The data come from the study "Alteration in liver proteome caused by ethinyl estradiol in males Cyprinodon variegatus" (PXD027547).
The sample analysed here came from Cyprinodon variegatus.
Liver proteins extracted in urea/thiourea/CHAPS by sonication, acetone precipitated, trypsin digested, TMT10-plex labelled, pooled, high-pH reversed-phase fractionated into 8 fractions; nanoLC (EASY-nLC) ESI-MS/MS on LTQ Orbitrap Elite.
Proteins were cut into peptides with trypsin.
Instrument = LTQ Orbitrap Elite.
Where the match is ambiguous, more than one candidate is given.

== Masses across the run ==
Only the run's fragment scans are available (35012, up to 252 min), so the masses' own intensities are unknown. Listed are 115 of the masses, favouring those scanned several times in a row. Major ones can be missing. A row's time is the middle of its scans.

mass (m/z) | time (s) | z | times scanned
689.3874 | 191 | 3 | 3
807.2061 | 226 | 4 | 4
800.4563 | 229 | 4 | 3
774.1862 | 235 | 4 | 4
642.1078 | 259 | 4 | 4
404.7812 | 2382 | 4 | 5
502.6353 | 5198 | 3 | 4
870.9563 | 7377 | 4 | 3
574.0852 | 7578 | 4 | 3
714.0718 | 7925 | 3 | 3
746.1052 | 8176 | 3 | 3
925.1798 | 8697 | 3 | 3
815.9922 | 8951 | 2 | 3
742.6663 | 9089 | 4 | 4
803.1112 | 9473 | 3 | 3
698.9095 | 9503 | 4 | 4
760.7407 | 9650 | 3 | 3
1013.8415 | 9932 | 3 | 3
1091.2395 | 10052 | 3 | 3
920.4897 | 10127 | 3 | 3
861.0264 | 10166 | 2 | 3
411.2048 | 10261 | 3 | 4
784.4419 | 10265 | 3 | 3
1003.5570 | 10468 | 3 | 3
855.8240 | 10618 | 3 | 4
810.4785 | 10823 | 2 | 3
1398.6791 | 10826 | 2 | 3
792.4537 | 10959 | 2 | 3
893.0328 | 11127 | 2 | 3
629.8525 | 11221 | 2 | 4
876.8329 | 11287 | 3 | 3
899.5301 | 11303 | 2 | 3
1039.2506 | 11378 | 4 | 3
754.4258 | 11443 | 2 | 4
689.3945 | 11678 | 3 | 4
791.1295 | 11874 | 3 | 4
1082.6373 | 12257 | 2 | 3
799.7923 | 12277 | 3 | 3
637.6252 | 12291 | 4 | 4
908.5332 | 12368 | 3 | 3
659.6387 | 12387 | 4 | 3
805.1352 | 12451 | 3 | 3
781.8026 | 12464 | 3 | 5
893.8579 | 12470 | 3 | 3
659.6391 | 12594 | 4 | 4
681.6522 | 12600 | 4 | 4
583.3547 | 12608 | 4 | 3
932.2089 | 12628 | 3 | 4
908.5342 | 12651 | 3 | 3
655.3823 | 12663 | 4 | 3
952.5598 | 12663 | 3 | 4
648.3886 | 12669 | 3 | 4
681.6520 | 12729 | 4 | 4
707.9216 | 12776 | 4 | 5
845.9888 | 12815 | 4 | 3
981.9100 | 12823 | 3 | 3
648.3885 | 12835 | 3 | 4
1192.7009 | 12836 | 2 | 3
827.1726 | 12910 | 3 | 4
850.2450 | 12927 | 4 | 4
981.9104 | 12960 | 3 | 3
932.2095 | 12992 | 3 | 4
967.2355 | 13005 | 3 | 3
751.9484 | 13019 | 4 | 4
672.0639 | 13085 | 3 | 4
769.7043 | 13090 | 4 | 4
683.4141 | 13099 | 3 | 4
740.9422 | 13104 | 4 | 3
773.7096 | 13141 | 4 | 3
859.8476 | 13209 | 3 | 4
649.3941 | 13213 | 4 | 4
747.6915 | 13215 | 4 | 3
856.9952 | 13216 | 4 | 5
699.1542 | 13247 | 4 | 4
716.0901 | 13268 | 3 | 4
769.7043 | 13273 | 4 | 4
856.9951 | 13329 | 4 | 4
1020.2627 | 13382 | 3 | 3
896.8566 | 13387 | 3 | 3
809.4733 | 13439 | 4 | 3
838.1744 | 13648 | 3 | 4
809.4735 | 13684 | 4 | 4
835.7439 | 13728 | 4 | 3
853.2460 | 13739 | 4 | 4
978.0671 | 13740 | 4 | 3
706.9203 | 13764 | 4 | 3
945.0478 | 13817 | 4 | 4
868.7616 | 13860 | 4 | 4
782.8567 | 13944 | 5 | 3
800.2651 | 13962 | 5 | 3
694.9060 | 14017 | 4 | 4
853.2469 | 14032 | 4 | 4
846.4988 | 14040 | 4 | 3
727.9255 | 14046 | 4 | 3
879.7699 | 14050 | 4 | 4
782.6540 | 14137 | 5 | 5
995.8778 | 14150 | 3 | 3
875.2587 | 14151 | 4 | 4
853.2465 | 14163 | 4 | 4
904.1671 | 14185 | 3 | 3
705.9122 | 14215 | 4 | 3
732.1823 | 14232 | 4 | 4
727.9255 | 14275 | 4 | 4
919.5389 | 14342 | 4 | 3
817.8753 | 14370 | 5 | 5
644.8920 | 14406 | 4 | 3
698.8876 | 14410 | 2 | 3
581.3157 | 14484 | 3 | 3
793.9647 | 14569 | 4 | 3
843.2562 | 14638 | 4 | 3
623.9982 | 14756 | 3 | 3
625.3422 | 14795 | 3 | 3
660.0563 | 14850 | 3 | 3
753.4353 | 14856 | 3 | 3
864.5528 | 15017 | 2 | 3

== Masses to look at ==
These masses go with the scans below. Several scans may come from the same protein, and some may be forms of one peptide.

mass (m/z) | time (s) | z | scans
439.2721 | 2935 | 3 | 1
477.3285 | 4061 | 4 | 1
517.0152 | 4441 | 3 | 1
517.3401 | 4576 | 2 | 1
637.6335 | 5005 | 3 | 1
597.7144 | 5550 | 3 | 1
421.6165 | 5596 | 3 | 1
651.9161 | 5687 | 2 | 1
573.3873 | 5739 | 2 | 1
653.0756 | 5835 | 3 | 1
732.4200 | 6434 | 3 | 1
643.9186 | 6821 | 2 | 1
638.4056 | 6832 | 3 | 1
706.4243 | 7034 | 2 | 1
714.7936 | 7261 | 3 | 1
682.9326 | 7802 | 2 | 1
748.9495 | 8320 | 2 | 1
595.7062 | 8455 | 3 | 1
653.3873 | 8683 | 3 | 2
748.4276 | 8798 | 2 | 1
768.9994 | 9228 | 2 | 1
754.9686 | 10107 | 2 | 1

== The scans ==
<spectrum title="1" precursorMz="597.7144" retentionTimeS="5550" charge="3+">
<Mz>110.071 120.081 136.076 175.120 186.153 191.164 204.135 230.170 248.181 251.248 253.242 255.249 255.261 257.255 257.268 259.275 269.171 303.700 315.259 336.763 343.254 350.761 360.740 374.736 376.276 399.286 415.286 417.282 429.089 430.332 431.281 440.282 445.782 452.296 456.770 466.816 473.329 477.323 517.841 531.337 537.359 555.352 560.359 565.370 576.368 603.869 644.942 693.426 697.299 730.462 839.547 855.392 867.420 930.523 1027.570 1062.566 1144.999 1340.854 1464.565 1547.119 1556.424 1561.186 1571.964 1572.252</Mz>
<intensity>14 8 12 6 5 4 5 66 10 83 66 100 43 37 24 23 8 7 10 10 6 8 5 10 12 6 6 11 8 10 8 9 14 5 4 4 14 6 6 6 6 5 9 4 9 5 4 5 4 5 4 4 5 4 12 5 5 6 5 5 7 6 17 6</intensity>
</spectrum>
Proposed peptides:
1. (+229.16)-ARPPPLVTGISPK(+229.16) (fairly confident, 90%)
Protein: Exocyst complex component 2 (A0A3Q2CF06)
Fragment assignments:
m/z 230.170: cleaved tag
m/z 473.329: y2+
m/z 376.276: y1+
m/z 374.736: b5++
m/z 560.359: y3+
m/z 440.282: b2-NH3+
m/z 269.171: b3-NH3++
m/z 431.281: b6++
m/z 531.337: b8++
m/z 730.462: y5+

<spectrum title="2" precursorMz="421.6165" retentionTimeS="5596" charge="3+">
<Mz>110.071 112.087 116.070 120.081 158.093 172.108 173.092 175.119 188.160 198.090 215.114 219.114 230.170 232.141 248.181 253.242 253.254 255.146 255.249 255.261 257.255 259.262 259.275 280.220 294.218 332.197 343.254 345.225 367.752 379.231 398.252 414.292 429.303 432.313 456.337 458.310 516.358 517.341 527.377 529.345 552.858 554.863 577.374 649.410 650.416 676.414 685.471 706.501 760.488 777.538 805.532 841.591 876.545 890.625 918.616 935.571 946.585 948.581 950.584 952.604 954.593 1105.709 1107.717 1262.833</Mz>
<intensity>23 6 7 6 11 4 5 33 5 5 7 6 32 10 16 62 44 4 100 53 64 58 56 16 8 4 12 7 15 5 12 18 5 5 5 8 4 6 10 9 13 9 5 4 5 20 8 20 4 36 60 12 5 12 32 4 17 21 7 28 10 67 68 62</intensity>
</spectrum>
Proposed peptides:
1. (+229.16)-K(+229.16)FALLGR (confident, 99%)
Protein: Large ribosomal subunit protein uL13 (A0A3Q2GHB8)
Fragment assignments:
m/z 1262.833: p+
m/z 805.532: b3+
m/z 777.538: a3+
m/z 175.119: y1+
m/z 230.170: cleaved tag
m/z 918.616: b4+
m/z 706.501: a2+
m/z 676.414: y6+
m/z 367.752: b2++
m/z 890.625: a4+
m/z 158.093: y1-NH3+
m/z 232.141: y2+
m/z 529.345: y5+
m/z 294.218: b1++
m/z 458.310: y4+
m/z 215.114: y2-NH3+
m/z 345.225: y3+
m/z 112.087: Imm-R-NH3
m/z 120.081: Imm-F
m/z 332.197: internal FAL
m/z 516.358: b5++

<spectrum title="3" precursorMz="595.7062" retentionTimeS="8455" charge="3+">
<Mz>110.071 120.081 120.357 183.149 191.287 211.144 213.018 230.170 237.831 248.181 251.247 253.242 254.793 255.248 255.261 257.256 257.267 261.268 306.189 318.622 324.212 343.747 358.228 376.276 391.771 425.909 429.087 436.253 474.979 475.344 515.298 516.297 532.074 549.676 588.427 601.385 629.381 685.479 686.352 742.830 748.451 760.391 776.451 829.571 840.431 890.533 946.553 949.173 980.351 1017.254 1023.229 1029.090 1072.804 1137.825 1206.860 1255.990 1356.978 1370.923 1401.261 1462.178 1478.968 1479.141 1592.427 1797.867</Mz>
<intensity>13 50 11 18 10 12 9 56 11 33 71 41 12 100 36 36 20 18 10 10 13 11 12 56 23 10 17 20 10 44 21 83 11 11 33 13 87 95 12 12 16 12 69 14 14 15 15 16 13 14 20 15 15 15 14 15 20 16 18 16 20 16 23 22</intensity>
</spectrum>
Proposed peptides:
1. (+229.16)-QGTIFLGGPPLVK(+229.16) (confident, 99%)
Protein: Methylcrotonoyl-CoA carboxylase beta chain, mitochondrial (A0A3Q2CWN8)
Fragment assignments:
m/z 685.479: y4+
m/z 629.381: b4+
m/z 516.297: b3+
m/z 776.451: b5+
m/z 230.170: cleaved tag
m/z 376.276: y1+
m/z 120.081: Imm-F
m/z 475.344: y2+
m/z 588.427: y3+
m/z 391.771: y5++
m/z 748.451: a5+
m/z 946.553: b7+
m/z 601.385: a4+
m/z 358.228: b1+

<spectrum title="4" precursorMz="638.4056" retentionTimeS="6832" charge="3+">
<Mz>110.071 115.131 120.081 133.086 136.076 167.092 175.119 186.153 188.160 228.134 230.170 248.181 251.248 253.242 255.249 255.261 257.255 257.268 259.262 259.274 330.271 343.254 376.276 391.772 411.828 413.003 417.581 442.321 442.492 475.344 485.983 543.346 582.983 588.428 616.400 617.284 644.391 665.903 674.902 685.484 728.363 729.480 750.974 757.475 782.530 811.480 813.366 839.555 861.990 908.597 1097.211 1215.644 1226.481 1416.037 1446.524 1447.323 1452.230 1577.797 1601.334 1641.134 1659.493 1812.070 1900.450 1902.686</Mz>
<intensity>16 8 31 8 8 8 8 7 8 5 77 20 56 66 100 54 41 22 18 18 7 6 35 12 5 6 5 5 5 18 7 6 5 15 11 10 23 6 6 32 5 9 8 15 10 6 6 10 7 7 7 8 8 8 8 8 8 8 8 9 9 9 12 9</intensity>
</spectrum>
Against scan 3, the neutral mass is about 128.10 Da heavier. The peaks in common include that scan's y1+, y2+, y3+, y4+ and y5++. Moved by the same mass: that scan's b3+ to 644.391 (b4+ here), b4+ to 757.475 (b5+ here).
Proposed peptides:
1. K(+229.16)QGTIFLGGPPLVK(+229.16) (confident, 98%)
Protein: Methylcrotonoyl-CoA carboxylase beta chain, mitochondrial (A0A3Q2CWN8)
Fragment assignments:
m/z 230.170: cleaved tag
m/z 376.276: y1+
m/z 685.484: y4+
m/z 120.081: Imm-F
m/z 644.391: b4+
m/z 475.344: y2+
m/z 757.475: b5+
m/z 588.428: y3+
m/z 391.772: y5++
m/z 616.400: a4+
m/z 782.530: y5+
m/z 839.555: y6+
m/z 729.480: a5+
m/z 330.271: a1+
m/z 543.346: b3+
m/z 228.134: internal LGG

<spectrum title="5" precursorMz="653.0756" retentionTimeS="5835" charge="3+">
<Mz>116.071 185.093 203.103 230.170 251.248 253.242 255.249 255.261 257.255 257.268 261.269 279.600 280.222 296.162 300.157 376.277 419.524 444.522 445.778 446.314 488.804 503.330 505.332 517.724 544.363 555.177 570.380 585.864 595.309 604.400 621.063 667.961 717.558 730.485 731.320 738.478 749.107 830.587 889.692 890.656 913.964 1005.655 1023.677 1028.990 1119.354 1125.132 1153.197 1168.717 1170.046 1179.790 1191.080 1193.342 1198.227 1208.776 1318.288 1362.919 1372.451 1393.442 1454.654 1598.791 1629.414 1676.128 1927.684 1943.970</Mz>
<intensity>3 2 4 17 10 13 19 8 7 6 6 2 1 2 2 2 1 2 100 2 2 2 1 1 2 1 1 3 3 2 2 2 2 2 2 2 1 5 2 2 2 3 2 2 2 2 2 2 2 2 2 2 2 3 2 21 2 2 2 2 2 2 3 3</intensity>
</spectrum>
Proposed peptides:
1. (+229.16)-K(+229.16)TGLFK(+229.16)PPTPSP (fairly confident, 90%)
Protein: Family with sequence similarity 210 member B (A0A3Q2DXQ2)
Fragment assignments:
m/z 1362.919: b6+
m/z 230.170: cleaved tag
m/z 203.103: y2+
m/z 1005.655: b5+
m/z 116.071: y1+
m/z 595.309: y6+
m/z 300.157: y3+
m/z 185.093: y2-H2O+
m/z 503.330: b5++
m/z 730.485: b7++

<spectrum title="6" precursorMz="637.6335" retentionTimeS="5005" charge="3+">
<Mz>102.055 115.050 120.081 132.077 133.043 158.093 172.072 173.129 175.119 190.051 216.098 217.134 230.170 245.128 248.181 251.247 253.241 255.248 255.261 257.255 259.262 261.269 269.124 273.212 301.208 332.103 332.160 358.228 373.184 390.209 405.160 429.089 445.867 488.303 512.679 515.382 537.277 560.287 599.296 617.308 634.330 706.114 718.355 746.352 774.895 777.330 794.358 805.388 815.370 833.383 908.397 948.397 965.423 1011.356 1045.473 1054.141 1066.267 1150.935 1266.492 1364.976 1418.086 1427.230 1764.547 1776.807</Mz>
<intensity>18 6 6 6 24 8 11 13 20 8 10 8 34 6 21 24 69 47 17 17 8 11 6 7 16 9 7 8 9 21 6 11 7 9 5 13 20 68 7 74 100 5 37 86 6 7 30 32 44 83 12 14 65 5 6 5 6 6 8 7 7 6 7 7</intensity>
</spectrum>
Proposed peptides:
1. (+229.16)-AGSDGESIGNC(+57.02)PFSQR (confident, 99%)
Protein: Chloride intracellular channel protein (A0A3Q2FUC2)
Fragment assignments:
m/z 634.330: y5+
m/z 746.352: b6+
m/z 833.383: b7+
m/z 617.308: b5+
m/z 560.287: b4+
m/z 965.423: y8+
m/z 815.370: b7-H2O+
m/z 718.355: a6+
m/z 230.170: cleaved tag
m/z 805.388: a7+
m/z 794.358: y6+
m/z 133.043: Imm-C(cam)
m/z 390.209: y3+
m/z 175.119: y1+
m/z 537.277: y4+
m/z 102.055: Imm-E
m/z 301.208: b1+
m/z 948.397: y8-NH3+
m/z 908.397: y7+
m/z 172.072: internal GN
m/z 216.098: internal SQ
m/z 332.103: internal GNC(+57.02)
m/z 373.184: y3-NH3+
m/z 358.228: b2+
m/z 158.093: y1-NH3+
m/z 217.134: internal PF-CO
m/z 599.296: b5-H2O+
m/z 777.330: y14++
m/z 332.160: internal PFS
m/z 273.212: a1+
m/z 405.160: internal C(+57.02)PF
m/z 120.081: Imm-F
m/z 245.128: internal PF

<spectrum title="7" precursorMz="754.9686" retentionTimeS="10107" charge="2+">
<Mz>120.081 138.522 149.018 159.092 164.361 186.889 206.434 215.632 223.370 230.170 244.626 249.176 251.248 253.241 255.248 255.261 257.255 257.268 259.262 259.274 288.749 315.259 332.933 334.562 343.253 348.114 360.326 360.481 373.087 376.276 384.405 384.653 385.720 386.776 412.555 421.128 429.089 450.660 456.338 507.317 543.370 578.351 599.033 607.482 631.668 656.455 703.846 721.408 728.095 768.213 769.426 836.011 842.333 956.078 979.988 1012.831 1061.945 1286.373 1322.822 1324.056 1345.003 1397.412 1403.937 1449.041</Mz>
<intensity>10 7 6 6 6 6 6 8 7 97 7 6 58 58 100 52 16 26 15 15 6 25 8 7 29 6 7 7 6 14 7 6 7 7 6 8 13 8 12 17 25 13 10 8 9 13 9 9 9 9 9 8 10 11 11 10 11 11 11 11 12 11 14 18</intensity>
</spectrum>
Proposed peptides:
1. (+229.16)-IISLFQAMK(+229.16) (confident, 99%)
Protein: Plectin b (A0A3Q2CZF4)
Fragment assignments:
m/z 230.170: cleaved tag
m/z 343.253: b1+
m/z 543.370: b3+
m/z 315.259: a1+
m/z 507.317: y2+
m/z 376.276: y1+
m/z 578.351: y3+
m/z 656.455: b4+
m/z 456.338: b2+
m/z 120.081: Imm-F

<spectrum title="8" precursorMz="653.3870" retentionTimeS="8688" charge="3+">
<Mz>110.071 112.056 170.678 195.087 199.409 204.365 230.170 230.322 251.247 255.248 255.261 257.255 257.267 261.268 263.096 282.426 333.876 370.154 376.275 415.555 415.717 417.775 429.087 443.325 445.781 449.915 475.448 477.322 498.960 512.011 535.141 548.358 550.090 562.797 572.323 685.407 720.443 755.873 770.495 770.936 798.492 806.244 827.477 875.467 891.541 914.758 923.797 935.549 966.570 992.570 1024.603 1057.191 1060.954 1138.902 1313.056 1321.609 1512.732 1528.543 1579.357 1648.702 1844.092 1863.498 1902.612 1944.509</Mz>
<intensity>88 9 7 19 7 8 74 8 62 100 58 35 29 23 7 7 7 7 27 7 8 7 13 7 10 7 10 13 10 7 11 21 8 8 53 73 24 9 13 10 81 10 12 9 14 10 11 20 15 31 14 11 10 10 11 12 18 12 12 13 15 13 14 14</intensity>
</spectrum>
Proposed peptides:
1. (+229.16)-NLDLLHGFVTAATK(+229.16) (confident, 99%)
Protein: Plectin b (A0A3Q2CZF4)
Fragment assignments:
m/z 110.071: Imm-H
m/z 798.492: b5+
m/z 230.170: cleaved tag
m/z 685.407: b4+
m/z 572.323: b3+
m/z 992.570: b7+
m/z 376.275: y1+
m/z 720.443: y5+
m/z 548.358: y3+
m/z 935.549: b6+
m/z 770.495: a5+
m/z 477.322: y2+

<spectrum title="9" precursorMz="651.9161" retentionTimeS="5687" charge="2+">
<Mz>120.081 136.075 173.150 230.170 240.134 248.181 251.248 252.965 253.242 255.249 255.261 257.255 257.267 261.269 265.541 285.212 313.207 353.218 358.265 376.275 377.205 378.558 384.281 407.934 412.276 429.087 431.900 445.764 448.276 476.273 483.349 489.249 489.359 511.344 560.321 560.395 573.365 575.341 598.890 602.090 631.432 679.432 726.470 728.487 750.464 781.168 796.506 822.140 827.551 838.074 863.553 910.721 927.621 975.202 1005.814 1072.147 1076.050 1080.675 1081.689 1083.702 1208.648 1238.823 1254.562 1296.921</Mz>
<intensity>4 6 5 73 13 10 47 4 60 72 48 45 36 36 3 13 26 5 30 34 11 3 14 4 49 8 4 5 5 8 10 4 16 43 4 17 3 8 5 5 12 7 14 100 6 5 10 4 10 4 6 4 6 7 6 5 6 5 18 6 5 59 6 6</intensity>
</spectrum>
Proposed peptides:
1. (+229.16)-M(+15.99)VVPAALK(+229.16) (confident, 99%)
Protein: Large ribosomal subunit protein uL13 (A0A3Q2GHB8)
Fragment assignments:
m/z 728.487: y5+
m/z 230.170: cleaved tag
m/z 412.276: b2-CH4SO+
m/z 511.344: b3-CH4SO+
m/z 376.275: y1+
m/z 358.265: y1-H2O+
m/z 560.395: y3+
m/z 489.359: y2+
m/z 631.432: y4+
m/z 377.205: b1+
m/z 827.551: y6+
m/z 575.341: b3+
m/z 476.273: b2+
m/z 679.432: b5-CH4SO+
m/z 863.553: b7-CH4SO+
m/z 750.464: b6-CH4SO+
m/z 448.276: a2+

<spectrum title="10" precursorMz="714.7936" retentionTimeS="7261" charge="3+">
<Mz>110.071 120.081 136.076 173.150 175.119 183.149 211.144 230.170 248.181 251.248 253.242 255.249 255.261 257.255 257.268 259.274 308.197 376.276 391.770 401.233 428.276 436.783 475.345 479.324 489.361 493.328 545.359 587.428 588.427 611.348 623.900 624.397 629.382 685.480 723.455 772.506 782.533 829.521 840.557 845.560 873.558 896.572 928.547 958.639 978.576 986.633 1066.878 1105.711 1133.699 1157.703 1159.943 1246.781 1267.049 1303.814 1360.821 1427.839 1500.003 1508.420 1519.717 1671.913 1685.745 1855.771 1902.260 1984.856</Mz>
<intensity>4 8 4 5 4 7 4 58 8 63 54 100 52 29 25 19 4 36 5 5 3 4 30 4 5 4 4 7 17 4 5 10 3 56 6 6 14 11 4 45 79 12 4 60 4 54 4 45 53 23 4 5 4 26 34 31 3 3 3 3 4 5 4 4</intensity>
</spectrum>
Relative to scan 4, this peptide measures about 229.16 Da heavier. Shared peaks include scan 4's y1+, y2+, y3+, y4+, y5+ and y5++. Shifted by that mass: scan 4's b3+ to 772.506, b4+ to 873.558, b5+ to 986.633.
Proposed peptides:
1. (+229.16)-K(+229.16)QGTIFLGGPPLVK(+229.16) (confident, 99%)
Protein: Methylcrotonoyl-CoA carboxylase beta chain, mitochondrial (A0A3Q2CWN8)
Fragment assignments:
m/z 873.558: b4+
m/z 958.639: a5+
m/z 230.170: cleaved tag
m/z 685.480: y4+
m/z 986.633: b5+
m/z 1133.699: b6+
m/z 845.560: a4+
m/z 1105.711: a6+
m/z 376.276: y1+
m/z 1360.821: b9+
m/z 475.345: y2+
m/z 1303.814: b8+
m/z 588.427: y3+
m/z 782.533: y5+
m/z 896.572: y7+
m/z 120.081: Imm-F
m/z 587.428: b1+
m/z 772.506: b3+
m/z 391.770: y5++
m/z 623.900: b7++
m/z 1246.781: b7+
m/z 308.197: internal PPL
m/z 428.276: b4-H2O++

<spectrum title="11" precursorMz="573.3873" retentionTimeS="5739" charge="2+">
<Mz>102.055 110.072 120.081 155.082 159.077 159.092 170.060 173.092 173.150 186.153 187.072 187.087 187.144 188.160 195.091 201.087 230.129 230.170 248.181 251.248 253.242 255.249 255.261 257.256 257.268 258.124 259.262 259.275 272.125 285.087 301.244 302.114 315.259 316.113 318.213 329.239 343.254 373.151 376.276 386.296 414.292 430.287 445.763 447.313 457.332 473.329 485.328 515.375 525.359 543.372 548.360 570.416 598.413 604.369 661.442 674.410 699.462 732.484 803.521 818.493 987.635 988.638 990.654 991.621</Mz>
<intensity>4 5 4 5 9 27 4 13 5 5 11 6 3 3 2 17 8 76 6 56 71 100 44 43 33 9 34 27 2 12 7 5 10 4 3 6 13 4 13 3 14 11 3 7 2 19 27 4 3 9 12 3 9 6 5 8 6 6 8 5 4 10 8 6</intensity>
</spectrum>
Proposed peptides:
1. (+229.16)-LAAITAK(+229.16) (confident, 99%)
Protein: Large ribosomal subunit protein uL13 (A0A3Q2GHB8)
Fragment assignments:
m/z 230.170: cleaved tag
m/z 485.328: b3+
m/z 414.292: b2+
m/z 343.254: b1+
m/z 376.276: y1+
m/z 548.360: y3+
m/z 430.287: y2-NH3+
m/z 315.259: a1+
m/z 598.413: b4+
m/z 803.521: y6+
m/z 447.313: y2+
m/z 699.462: b5+
m/z 732.484: y5+
m/z 661.442: y4+
m/z 570.416: a4+
m/z 386.296: a2+
m/z 457.332: a3+

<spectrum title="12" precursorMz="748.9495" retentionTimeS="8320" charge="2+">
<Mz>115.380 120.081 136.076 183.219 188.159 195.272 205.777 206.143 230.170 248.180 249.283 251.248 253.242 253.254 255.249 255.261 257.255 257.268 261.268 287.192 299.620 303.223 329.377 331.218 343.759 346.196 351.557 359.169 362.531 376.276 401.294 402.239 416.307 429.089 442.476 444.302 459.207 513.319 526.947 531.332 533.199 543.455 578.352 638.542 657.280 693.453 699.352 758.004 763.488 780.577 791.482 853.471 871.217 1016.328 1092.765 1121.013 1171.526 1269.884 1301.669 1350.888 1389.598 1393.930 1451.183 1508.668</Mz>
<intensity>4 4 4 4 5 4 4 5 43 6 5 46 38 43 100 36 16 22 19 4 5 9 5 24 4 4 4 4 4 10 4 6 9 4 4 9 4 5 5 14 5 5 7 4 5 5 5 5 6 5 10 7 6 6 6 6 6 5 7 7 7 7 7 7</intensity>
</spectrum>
Proposed peptides:
1. (+229.16)-TISLFQAMK(+229.16) (confident, 99%)
Protein: Plectin b (A0A3Q2CZF4)
Fragment assignments:
m/z 230.170: cleaved tag
m/z 331.218: b1+
m/z 531.332: b3+
m/z 376.276: y1+
m/z 791.482: b5+
m/z 303.223: a1+
m/z 416.307: a2+
m/z 444.302: b2+
m/z 853.471: y5+
m/z 578.352: y3+
m/z 763.488: a5+
m/z 513.319: b3-H2O+
m/z 120.081: Imm-F

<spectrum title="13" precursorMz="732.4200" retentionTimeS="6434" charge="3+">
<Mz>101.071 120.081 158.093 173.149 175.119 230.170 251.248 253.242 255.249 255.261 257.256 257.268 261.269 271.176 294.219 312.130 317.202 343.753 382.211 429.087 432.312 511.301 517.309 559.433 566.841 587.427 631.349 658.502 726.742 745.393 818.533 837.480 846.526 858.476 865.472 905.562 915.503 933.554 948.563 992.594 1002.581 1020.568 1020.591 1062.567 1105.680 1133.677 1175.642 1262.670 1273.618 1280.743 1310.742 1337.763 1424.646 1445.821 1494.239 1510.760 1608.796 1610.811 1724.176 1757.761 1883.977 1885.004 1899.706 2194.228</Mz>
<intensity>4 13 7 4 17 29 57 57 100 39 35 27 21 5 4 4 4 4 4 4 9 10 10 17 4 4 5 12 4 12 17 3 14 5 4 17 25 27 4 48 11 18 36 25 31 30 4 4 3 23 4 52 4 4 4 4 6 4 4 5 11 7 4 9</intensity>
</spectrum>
Proposed peptides:
1. (+229.16)-K(+229.16)VC(+57.02)SSIFGINNTQLR (confident, 99%)
Protein: Isoleucine--tRNA ligase cytoplasmic ubiquitin-like domain-containing protein (A0A3Q2DHZ2)
Fragment assignments:
m/z 1337.763: b8+
m/z 992.594: a5+
m/z 1020.591: b5+
m/z 1105.680: a6+
m/z 1133.677: b6+
m/z 230.170: cleaved tag
m/z 933.554: b4+
m/z 915.503: y8+
m/z 1062.567: y9+
m/z 1280.743: b7+
m/z 175.119: y1+
m/z 818.533: a3+
m/z 559.433: a1+
m/z 905.562: a4+
m/z 846.526: b3+
m/z 120.081: Imm-F
m/z 658.502: a2+
m/z 745.393: y6+
m/z 1002.581: b5-H2O+
m/z 517.309: y4+
m/z 158.093: y1-NH3+
m/z 1608.796: y14+
m/z 271.176: y2-NH3+
m/z 858.476: y7+
m/z 631.349: y5+
m/z 726.742: p-NH3+++
m/z 101.071: Imm-Q
m/z 343.753: b2++
m/z 587.427: b1+
m/z 1175.642: y10+
m/z 294.219: b1++
m/z 1262.670: y11+

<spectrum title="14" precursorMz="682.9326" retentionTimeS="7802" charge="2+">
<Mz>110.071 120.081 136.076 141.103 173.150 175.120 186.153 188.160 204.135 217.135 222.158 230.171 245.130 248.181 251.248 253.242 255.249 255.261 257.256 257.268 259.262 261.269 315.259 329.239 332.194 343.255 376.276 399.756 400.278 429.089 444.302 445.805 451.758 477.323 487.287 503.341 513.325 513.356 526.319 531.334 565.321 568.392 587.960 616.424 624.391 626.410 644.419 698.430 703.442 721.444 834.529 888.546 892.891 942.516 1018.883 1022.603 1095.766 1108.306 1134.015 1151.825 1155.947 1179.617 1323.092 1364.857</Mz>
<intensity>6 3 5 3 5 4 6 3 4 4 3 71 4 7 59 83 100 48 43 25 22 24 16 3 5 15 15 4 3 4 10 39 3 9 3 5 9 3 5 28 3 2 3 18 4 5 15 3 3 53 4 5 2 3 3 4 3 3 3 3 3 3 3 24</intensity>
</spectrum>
Proposed peptides:
1. (+229.16)-LTSLPFTK(+229.16) (confident, 99%)
Protein: Nuclear transport factor 2 (A0A3Q2CHV6)
Fragment assignments:
m/z 230.171: cleaved tag
m/z 721.444: y4+
m/z 531.334: b3+
m/z 1364.857: p+
m/z 616.424: a4+
m/z 315.259: a1+
m/z 343.255: b1+
m/z 644.419: b4+
m/z 376.276: y1+
m/z 444.302: b2+
m/z 477.323: y2+
m/z 513.325: b3-H2O+
m/z 626.410: b4-H2O+
m/z 503.341: a3+
m/z 888.546: b6+
m/z 834.529: y5+
m/z 1022.603: y7+
m/z 624.391: y3+
m/z 120.081: Imm-F

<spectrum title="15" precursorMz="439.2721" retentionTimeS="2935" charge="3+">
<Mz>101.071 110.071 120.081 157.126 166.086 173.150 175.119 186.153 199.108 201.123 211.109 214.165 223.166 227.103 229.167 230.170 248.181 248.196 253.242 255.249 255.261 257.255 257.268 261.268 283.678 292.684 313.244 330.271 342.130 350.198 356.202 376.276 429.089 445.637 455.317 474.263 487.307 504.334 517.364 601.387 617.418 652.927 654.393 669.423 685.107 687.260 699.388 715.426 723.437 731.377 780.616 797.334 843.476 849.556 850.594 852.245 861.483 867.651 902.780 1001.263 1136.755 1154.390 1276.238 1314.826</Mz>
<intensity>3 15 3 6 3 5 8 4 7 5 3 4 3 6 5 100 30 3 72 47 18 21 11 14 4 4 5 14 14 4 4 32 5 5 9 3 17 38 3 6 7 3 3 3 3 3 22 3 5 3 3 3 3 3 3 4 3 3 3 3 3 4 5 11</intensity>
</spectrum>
Proposed peptides:
1. K(+229.16)PEDLQK(+229.16) (leaning, 80%)
2. something unlisted (doubtful, 20%)
Protein: Chloride intracellular channel protein (A0A3Q2FUC2), if the peptide is right
Fragment assignments:
m/z 230.170: cleaved tag
m/z 504.334: y2+
m/z 376.276: y1+
m/z 699.388: b4+
m/z 487.307: y2-NH3+
m/z 330.271: a1+
m/z 342.130: internal PED
m/z 455.317: b2+
m/z 617.418: y3+
m/z 283.678: b3-H2O++
m/z 292.684: b3++
m/z 350.198: b4++
m/z 101.071: Imm-Q
m/z 843.476: y5-H2O+
m/z 861.483: y5+

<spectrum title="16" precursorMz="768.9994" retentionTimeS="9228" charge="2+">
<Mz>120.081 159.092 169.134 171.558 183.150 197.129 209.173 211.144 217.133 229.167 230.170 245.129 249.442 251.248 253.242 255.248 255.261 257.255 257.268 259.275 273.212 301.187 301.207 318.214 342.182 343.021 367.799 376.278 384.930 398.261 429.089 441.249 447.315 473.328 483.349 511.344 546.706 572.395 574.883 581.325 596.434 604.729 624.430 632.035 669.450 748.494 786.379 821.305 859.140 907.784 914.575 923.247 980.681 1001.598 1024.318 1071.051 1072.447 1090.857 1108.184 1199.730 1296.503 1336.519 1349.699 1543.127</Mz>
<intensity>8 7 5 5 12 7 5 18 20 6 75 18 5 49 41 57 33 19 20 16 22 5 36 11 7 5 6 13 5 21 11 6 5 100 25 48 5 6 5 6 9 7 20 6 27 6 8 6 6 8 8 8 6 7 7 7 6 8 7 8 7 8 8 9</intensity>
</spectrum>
Proposed peptides:
1. (+229.16)-APLLPFPVPK(+229.16) (confident, 99%)
Protein: Isoleucine--tRNA ligase cytoplasmic ubiquitin-like domain-containing protein (A0A3Q2DHZ2)
Fragment assignments:
m/z 473.328: y2+
m/z 230.170: cleaved tag
m/z 511.344: b3+
m/z 301.207: b1+
m/z 669.450: y4+
m/z 483.349: a3+
m/z 273.212: a1+
m/z 398.261: b2+
m/z 624.430: b4+
m/z 376.278: y1+
m/z 596.434: a4+
m/z 120.081: Imm-F
m/z 342.182: internal PFP
m/z 572.395: y3+
m/z 441.249: internal PFPV

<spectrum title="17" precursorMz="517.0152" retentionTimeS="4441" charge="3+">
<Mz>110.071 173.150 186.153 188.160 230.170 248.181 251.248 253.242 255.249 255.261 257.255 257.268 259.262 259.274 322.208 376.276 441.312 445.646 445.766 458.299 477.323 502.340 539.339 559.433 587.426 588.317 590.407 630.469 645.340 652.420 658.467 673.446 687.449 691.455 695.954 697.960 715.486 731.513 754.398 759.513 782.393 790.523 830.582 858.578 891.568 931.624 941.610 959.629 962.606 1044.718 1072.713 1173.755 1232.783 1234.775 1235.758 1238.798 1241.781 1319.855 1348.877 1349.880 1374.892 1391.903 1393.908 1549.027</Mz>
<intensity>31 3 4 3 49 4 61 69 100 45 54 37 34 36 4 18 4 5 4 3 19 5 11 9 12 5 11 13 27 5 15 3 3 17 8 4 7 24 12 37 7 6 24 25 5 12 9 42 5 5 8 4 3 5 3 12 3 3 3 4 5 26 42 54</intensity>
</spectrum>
Proposed peptides:
1. (+229.16)-K(+229.16)ATVTLTK(+229.16) (confident, 99%)
Protein: Large ribosomal subunit protein uL13 (A0A3Q2GHB8)
Fragment assignments:
m/z 1549.027: p+
m/z 230.170: cleaved tag
m/z 959.629: b5+
m/z 759.513: b3+
m/z 858.578: b4+
m/z 731.513: a3+
m/z 830.582: a4+
m/z 477.323: y2+
m/z 376.276: y1+
m/z 691.455: y4+
m/z 658.467: b2+
m/z 630.469: a2+
m/z 587.426: b1+
m/z 590.407: y3+
m/z 559.433: a1+
m/z 941.610: b5-H2O+
m/z 1072.713: b6+
m/z 790.523: y5+
m/z 962.606: y7+
m/z 1044.718: a6+
m/z 891.568: y6+
m/z 1173.755: b7+
m/z 673.446: y4-H2O+

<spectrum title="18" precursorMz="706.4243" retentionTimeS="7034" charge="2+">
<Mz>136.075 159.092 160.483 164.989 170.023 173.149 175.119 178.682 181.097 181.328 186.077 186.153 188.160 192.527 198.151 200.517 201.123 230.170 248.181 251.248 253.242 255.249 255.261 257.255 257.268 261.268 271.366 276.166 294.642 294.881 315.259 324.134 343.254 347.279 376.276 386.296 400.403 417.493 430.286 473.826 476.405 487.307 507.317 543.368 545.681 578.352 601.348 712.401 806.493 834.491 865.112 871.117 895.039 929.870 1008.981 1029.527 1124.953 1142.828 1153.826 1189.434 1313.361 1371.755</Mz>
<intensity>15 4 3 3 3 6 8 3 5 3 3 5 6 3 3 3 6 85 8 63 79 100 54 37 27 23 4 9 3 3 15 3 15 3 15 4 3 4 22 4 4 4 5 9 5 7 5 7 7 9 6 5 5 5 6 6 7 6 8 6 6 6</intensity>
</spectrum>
Proposed peptides:
1. (+229.16)-ISIYQAMK(+229.16) (tentative, 45%)
2. (+229.16)-LSIYQAMK(+229.16) (tentative, 45%)
Leucine and isoleucine cannot be told apart here.
Protein: Plectin b (A0A3Q2CZF4)
Fragment assignments (first sequence):
m/z 230.170: cleaved tag
m/z 430.286: b2+
m/z 376.276: y1+
m/z 343.254: b1+
m/z 136.075: Imm-Y
m/z 315.259: a1+
m/z 834.491: b5+
m/z 543.368: b3+
m/z 806.493: a5+
m/z 578.352: y3+
m/z 507.317: y2+

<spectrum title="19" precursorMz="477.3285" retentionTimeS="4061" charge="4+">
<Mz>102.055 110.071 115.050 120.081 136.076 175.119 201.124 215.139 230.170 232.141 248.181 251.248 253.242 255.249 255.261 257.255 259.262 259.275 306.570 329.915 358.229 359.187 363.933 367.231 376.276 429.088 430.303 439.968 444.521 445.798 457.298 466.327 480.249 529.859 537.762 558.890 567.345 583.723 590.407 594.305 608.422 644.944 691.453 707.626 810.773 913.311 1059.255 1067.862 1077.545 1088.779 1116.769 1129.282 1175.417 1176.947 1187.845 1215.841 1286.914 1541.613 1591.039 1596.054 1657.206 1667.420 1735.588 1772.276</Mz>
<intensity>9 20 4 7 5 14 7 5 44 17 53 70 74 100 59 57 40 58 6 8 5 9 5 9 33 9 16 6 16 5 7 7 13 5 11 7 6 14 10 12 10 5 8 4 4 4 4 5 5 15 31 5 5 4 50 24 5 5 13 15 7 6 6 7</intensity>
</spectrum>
Relative to scan 17, the neutral mass is about 357.26 Da heavier. Shared peaks include that scan's y1+, y3+ and y4+. Shifted by that mass: that scan's b3+ to 1116.769 (b4+ here), b4+ to 1215.841 (b5+ here).
Proposed peptides:
1. (+229.16)-K(+229.16)K(+229.16)ATVTLTK(+229.16) (tentative, 55%)
2. something unlisted (tentative, 45%)
Protein: Large ribosomal subunit protein uL13 (A0A3Q2GHB8), if the peptide is right
Fragment assignments:
m/z 1187.845: a5+
m/z 230.170: cleaved tag
m/z 376.276: y1+
m/z 1116.769: b4+
m/z 1215.841: b5+
m/z 1088.779: a4+
m/z 608.422: b5++
m/z 590.407: y3+
m/z 691.453: y4+
m/z 558.890: b4++

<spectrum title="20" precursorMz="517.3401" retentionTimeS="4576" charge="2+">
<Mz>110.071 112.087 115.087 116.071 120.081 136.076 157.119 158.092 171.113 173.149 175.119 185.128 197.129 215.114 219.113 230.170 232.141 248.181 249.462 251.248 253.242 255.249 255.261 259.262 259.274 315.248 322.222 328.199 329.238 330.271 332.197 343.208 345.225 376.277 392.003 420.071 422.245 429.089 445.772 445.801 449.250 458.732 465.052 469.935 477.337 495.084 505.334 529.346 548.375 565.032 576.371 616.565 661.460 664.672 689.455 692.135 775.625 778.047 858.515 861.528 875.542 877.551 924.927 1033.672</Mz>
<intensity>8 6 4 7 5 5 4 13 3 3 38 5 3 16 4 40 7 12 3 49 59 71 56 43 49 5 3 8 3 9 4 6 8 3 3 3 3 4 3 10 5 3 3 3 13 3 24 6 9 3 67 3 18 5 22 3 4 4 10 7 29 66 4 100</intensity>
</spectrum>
Proposed peptides:
1. K(+229.16)FALLGR (tentative, 45%)
2. (+229.16)-KFALLGR (doubtful, 10%)
3. something unlisted (tentative, 45%)
The peaks do not settle the modification site.
Protein: Large ribosomal subunit protein uL13 (A0A3Q2GHB8), if the peptide is right
Fragment assignments (first sequence):
m/z 1033.672: p+
m/z 576.371: b3+
m/z 230.170: cleaved tag
m/z 175.119: y1+
m/z 505.334: b2+
m/z 689.455: b4+
m/z 661.460: a4+
m/z 215.114: y2-NH3+
m/z 477.337: a2+
m/z 158.092: y1-NH3+
m/z 548.375: a3+
m/z 330.271: a1+
m/z 345.225: y3+
m/z 328.199: y3-NH3+
m/z 232.141: y2+
m/z 112.087: Imm-R-NH3
m/z 529.346: y5+
m/z 120.081: Imm-F
m/z 332.197: internal FAL

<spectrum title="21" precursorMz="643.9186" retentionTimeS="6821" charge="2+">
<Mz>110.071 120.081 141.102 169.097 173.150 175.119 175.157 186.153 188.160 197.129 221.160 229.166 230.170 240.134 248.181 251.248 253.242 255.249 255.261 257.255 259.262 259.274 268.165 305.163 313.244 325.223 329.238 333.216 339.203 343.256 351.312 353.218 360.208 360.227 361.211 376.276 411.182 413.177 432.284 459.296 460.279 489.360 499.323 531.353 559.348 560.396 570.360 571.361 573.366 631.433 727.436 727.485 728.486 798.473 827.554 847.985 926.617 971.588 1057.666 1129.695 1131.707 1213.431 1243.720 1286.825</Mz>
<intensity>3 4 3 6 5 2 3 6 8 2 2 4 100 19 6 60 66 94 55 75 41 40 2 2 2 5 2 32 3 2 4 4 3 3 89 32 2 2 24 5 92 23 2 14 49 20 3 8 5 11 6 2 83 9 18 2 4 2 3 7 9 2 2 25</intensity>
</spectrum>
Relative to scan 9, this peptide measures about 16.00 Da lighter. Recurring here: that scan's y1+, y2+, y3+, y4+, y5+ and y6+. Shifted by that mass: scan 9's b1+ to 361.211, b2+ to 460.279, b3+ to 559.348.
Proposed peptides:
1. (+229.16)-MVVPAALK(+229.16) (confident, 99%)
Protein: Large ribosomal subunit protein uL13 (A0A3Q2GHB8)
Fragment assignments:
m/z 230.170: cleaved tag
m/z 460.279: b2+
m/z 361.211: b1+
m/z 728.486: y5+
m/z 559.348: b3+
m/z 333.216: a1+
m/z 376.276: y1+
m/z 1286.825: p+
m/z 432.284: a2+
m/z 489.360: y2+
m/z 560.396: y3+
m/z 240.134: internal PAA
m/z 827.554: y6+
m/z 531.353: a3+
m/z 631.433: y4+
m/z 798.473: b6+
m/z 727.436: b5+
m/z 169.097: internal PA
m/z 926.617: y7+
m/z 353.218: internal PAAL
m/z 141.102: internal PA-CO
m/z 339.203: internal VPAA
m/z 197.129: internal VP
m/z 268.165: internal VPA

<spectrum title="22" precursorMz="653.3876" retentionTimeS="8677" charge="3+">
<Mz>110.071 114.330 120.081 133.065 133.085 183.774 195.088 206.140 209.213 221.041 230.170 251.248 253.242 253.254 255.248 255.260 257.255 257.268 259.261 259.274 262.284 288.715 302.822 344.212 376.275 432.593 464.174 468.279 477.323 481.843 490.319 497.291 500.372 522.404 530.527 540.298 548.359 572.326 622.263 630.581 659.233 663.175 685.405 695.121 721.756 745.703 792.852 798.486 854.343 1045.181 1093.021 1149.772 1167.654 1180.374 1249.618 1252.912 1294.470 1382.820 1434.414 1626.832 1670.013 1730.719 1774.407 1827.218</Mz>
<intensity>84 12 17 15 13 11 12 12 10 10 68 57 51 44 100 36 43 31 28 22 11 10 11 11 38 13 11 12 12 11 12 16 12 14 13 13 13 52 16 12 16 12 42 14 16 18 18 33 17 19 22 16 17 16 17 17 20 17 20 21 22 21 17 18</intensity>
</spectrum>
The same precursor as scan 8 and at about the same time. Recurring here: that scan's b3+, b4+, b5+, y1+, y2+ and y3+.
Proposed peptides:
1. (+229.16)-NLDLLHGFVTAATK(+229.16) (confident, 99%)
Protein: Plectin b (A0A3Q2CZF4)
Fragment assignments:
m/z 110.071: Imm-H
m/z 230.170: cleaved tag
m/z 572.326: b3+
m/z 685.405: b4+
m/z 376.275: y1+
m/z 798.486: b5+
m/z 120.081: Imm-F
m/z 548.359: y3+
m/z 468.279: b6++
m/z 477.323: y2+
m/z 344.212: b1+

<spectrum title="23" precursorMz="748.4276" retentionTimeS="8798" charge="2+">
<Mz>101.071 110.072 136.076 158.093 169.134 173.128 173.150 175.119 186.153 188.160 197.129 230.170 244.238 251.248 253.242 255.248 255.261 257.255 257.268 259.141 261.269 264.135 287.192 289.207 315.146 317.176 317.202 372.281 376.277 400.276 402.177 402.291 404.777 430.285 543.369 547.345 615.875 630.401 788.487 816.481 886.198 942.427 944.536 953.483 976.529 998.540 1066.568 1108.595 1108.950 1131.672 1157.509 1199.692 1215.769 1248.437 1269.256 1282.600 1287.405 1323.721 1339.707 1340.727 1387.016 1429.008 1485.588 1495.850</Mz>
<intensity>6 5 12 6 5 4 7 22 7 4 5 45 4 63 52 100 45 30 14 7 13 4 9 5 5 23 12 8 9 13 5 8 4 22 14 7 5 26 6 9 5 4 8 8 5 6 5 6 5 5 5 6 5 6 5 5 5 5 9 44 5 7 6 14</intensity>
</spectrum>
Proposed peptides:
1. (+229.16)-SLLSWQYLTR (confident, 99%)
Protein: Plectin b (A0A3Q2CZF4)
Fragment assignments:
m/z 230.170: cleaved tag
m/z 630.401: b4+
m/z 430.285: b2+
m/z 175.119: y1+
m/z 543.369: b3+
m/z 1495.850: p+
m/z 136.076: Imm-Y
m/z 317.202: b1+
m/z 816.481: b5+
m/z 944.536: b6+
m/z 402.291: a2+
m/z 953.483: y7+
m/z 259.141: y2-NH3+
m/z 158.093: y1-NH3+
m/z 788.487: a5+
m/z 101.071: Imm-Q
m/z 289.207: a1+
m/z 1066.568: y8+

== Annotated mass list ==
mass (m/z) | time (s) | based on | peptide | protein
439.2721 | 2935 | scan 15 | K(+229.16)PEDLQK(+229.16) (uncertain) | Chloride intracellular channel protein (A0A3Q2FUC2), if the peptide is right
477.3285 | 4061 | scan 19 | (+229.16)-K(+229.16)K(+229.16)ATVTLTK(+229.16) (uncertain) | Large ribosomal subunit protein uL13 (A0A3Q2GHB8), if the peptide is right
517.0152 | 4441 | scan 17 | (+229.16)-K(+229.16)ATVTLTK(+229.16) | Large ribosomal subunit protein uL13 (A0A3Q2GHB8)
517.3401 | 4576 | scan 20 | K(+229.16)FALLGR (only a guess) | Large ribosomal subunit protein uL13 (A0A3Q2GHB8), if the peptide is right
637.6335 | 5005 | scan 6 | (+229.16)-AGSDGESIGNC(+57.02)PFSQR | Chloride intracellular channel protein (A0A3Q2FUC2)
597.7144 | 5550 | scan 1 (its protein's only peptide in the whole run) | (+229.16)-ARPPPLVTGISPK(+229.16) | Exocyst complex component 2 (A0A3Q2CF06) (rests on one peptide)
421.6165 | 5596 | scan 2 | (+229.16)-K(+229.16)FALLGR | Large ribosomal subunit protein uL13 (A0A3Q2GHB8)
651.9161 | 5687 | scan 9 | (+229.16)-M(+15.99)VVPAALK(+229.16) | Large ribosomal subunit protein uL13 (A0A3Q2GHB8)
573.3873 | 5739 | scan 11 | (+229.16)-LAAITAK(+229.16) | Large ribosomal subunit protein uL13 (A0A3Q2GHB8)
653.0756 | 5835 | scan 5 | (+229.16)-K(+229.16)TGLFK(+229.16)PPTPSP | Family with sequence similarity 210 member B (A0A3Q2DXQ2)
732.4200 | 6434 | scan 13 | (+229.16)-K(+229.16)VC(+57.02)SSIFGINNTQLR | Isoleucine--tRNA ligase cytoplasmic ubiquitin-like domain-containing protein (A0A3Q2DHZ2)
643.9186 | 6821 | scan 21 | (+229.16)-MVVPAALK(+229.16) | Large ribosomal subunit protein uL13 (A0A3Q2GHB8)
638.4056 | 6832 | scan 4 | K(+229.16)QGTIFLGGPPLVK(+229.16) | Methylcrotonoyl-CoA carboxylase beta chain, mitochondrial (A0A3Q2CWN8)
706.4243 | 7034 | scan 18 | (+229.16)-ISIYQAMK(+229.16) (I or L uncertain) | Plectin b (A0A3Q2CZF4)
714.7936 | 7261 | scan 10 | (+229.16)-K(+229.16)QGTIFLGGPPLVK(+229.16) | Methylcrotonoyl-CoA carboxylase beta chain, mitochondrial (A0A3Q2CWN8)
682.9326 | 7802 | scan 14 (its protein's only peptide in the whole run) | (+229.16)-LTSLPFTK(+229.16) | Nuclear transport factor 2 (A0A3Q2CHV6) (rests on one peptide)
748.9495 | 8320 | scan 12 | (+229.16)-TISLFQAMK(+229.16) | Plectin b (A0A3Q2CZF4)
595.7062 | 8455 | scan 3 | (+229.16)-QGTIFLGGPPLVK(+229.16) | Methylcrotonoyl-CoA carboxylase beta chain, mitochondrial (A0A3Q2CWN8)
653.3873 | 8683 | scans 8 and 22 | (+229.16)-NLDLLHGFVTAATK(+229.16) | Plectin b (A0A3Q2CZF4)
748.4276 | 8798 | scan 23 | (+229.16)-SLLSWQYLTR | Plectin b (A0A3Q2CZF4)
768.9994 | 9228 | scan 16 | (+229.16)-APLLPFPVPK(+229.16) | Isoleucine--tRNA ligase cytoplasmic ubiquitin-like domain-containing protein (A0A3Q2DHZ2)
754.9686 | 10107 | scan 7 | (+229.16)-IISLFQAMK(+229.16) | Plectin b (A0A3Q2CZF4)

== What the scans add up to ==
- Scans 2, 9, 11, 17 and 21: 4 peptides of Large ribosomal subunit protein uL13 (A0A3Q2GHB8). These scans cover residues 21-27, 98-105, 114-120 and 152-159 of its 183 residues. Scans 19 and 20 may belong here too.
- Scans 3, 4 and 10: 2 peptides of Methylcrotonoyl-CoA carboxylase beta chain, mitochondrial (A0A3Q2CWN8). These scans cover residues 236-249 of its 564 residues.
- Scans 7, 8, 12, 18, 22 and 23: 5 peptides of Plectin b (A0A3Q2CZF4). These scans cover residues 1894-1907, 2172-2181, 4642-4649, 5050-5058 and 5288-5296 of its 5802 residues.
- Scans 13 and 16: 2 peptides of Isoleucine--tRNA ligase cytoplasmic ubiquitin-like domain-containing protein (A0A3Q2DHZ2). These scans cover residues 141-150 and 223-237 of its 370 residues.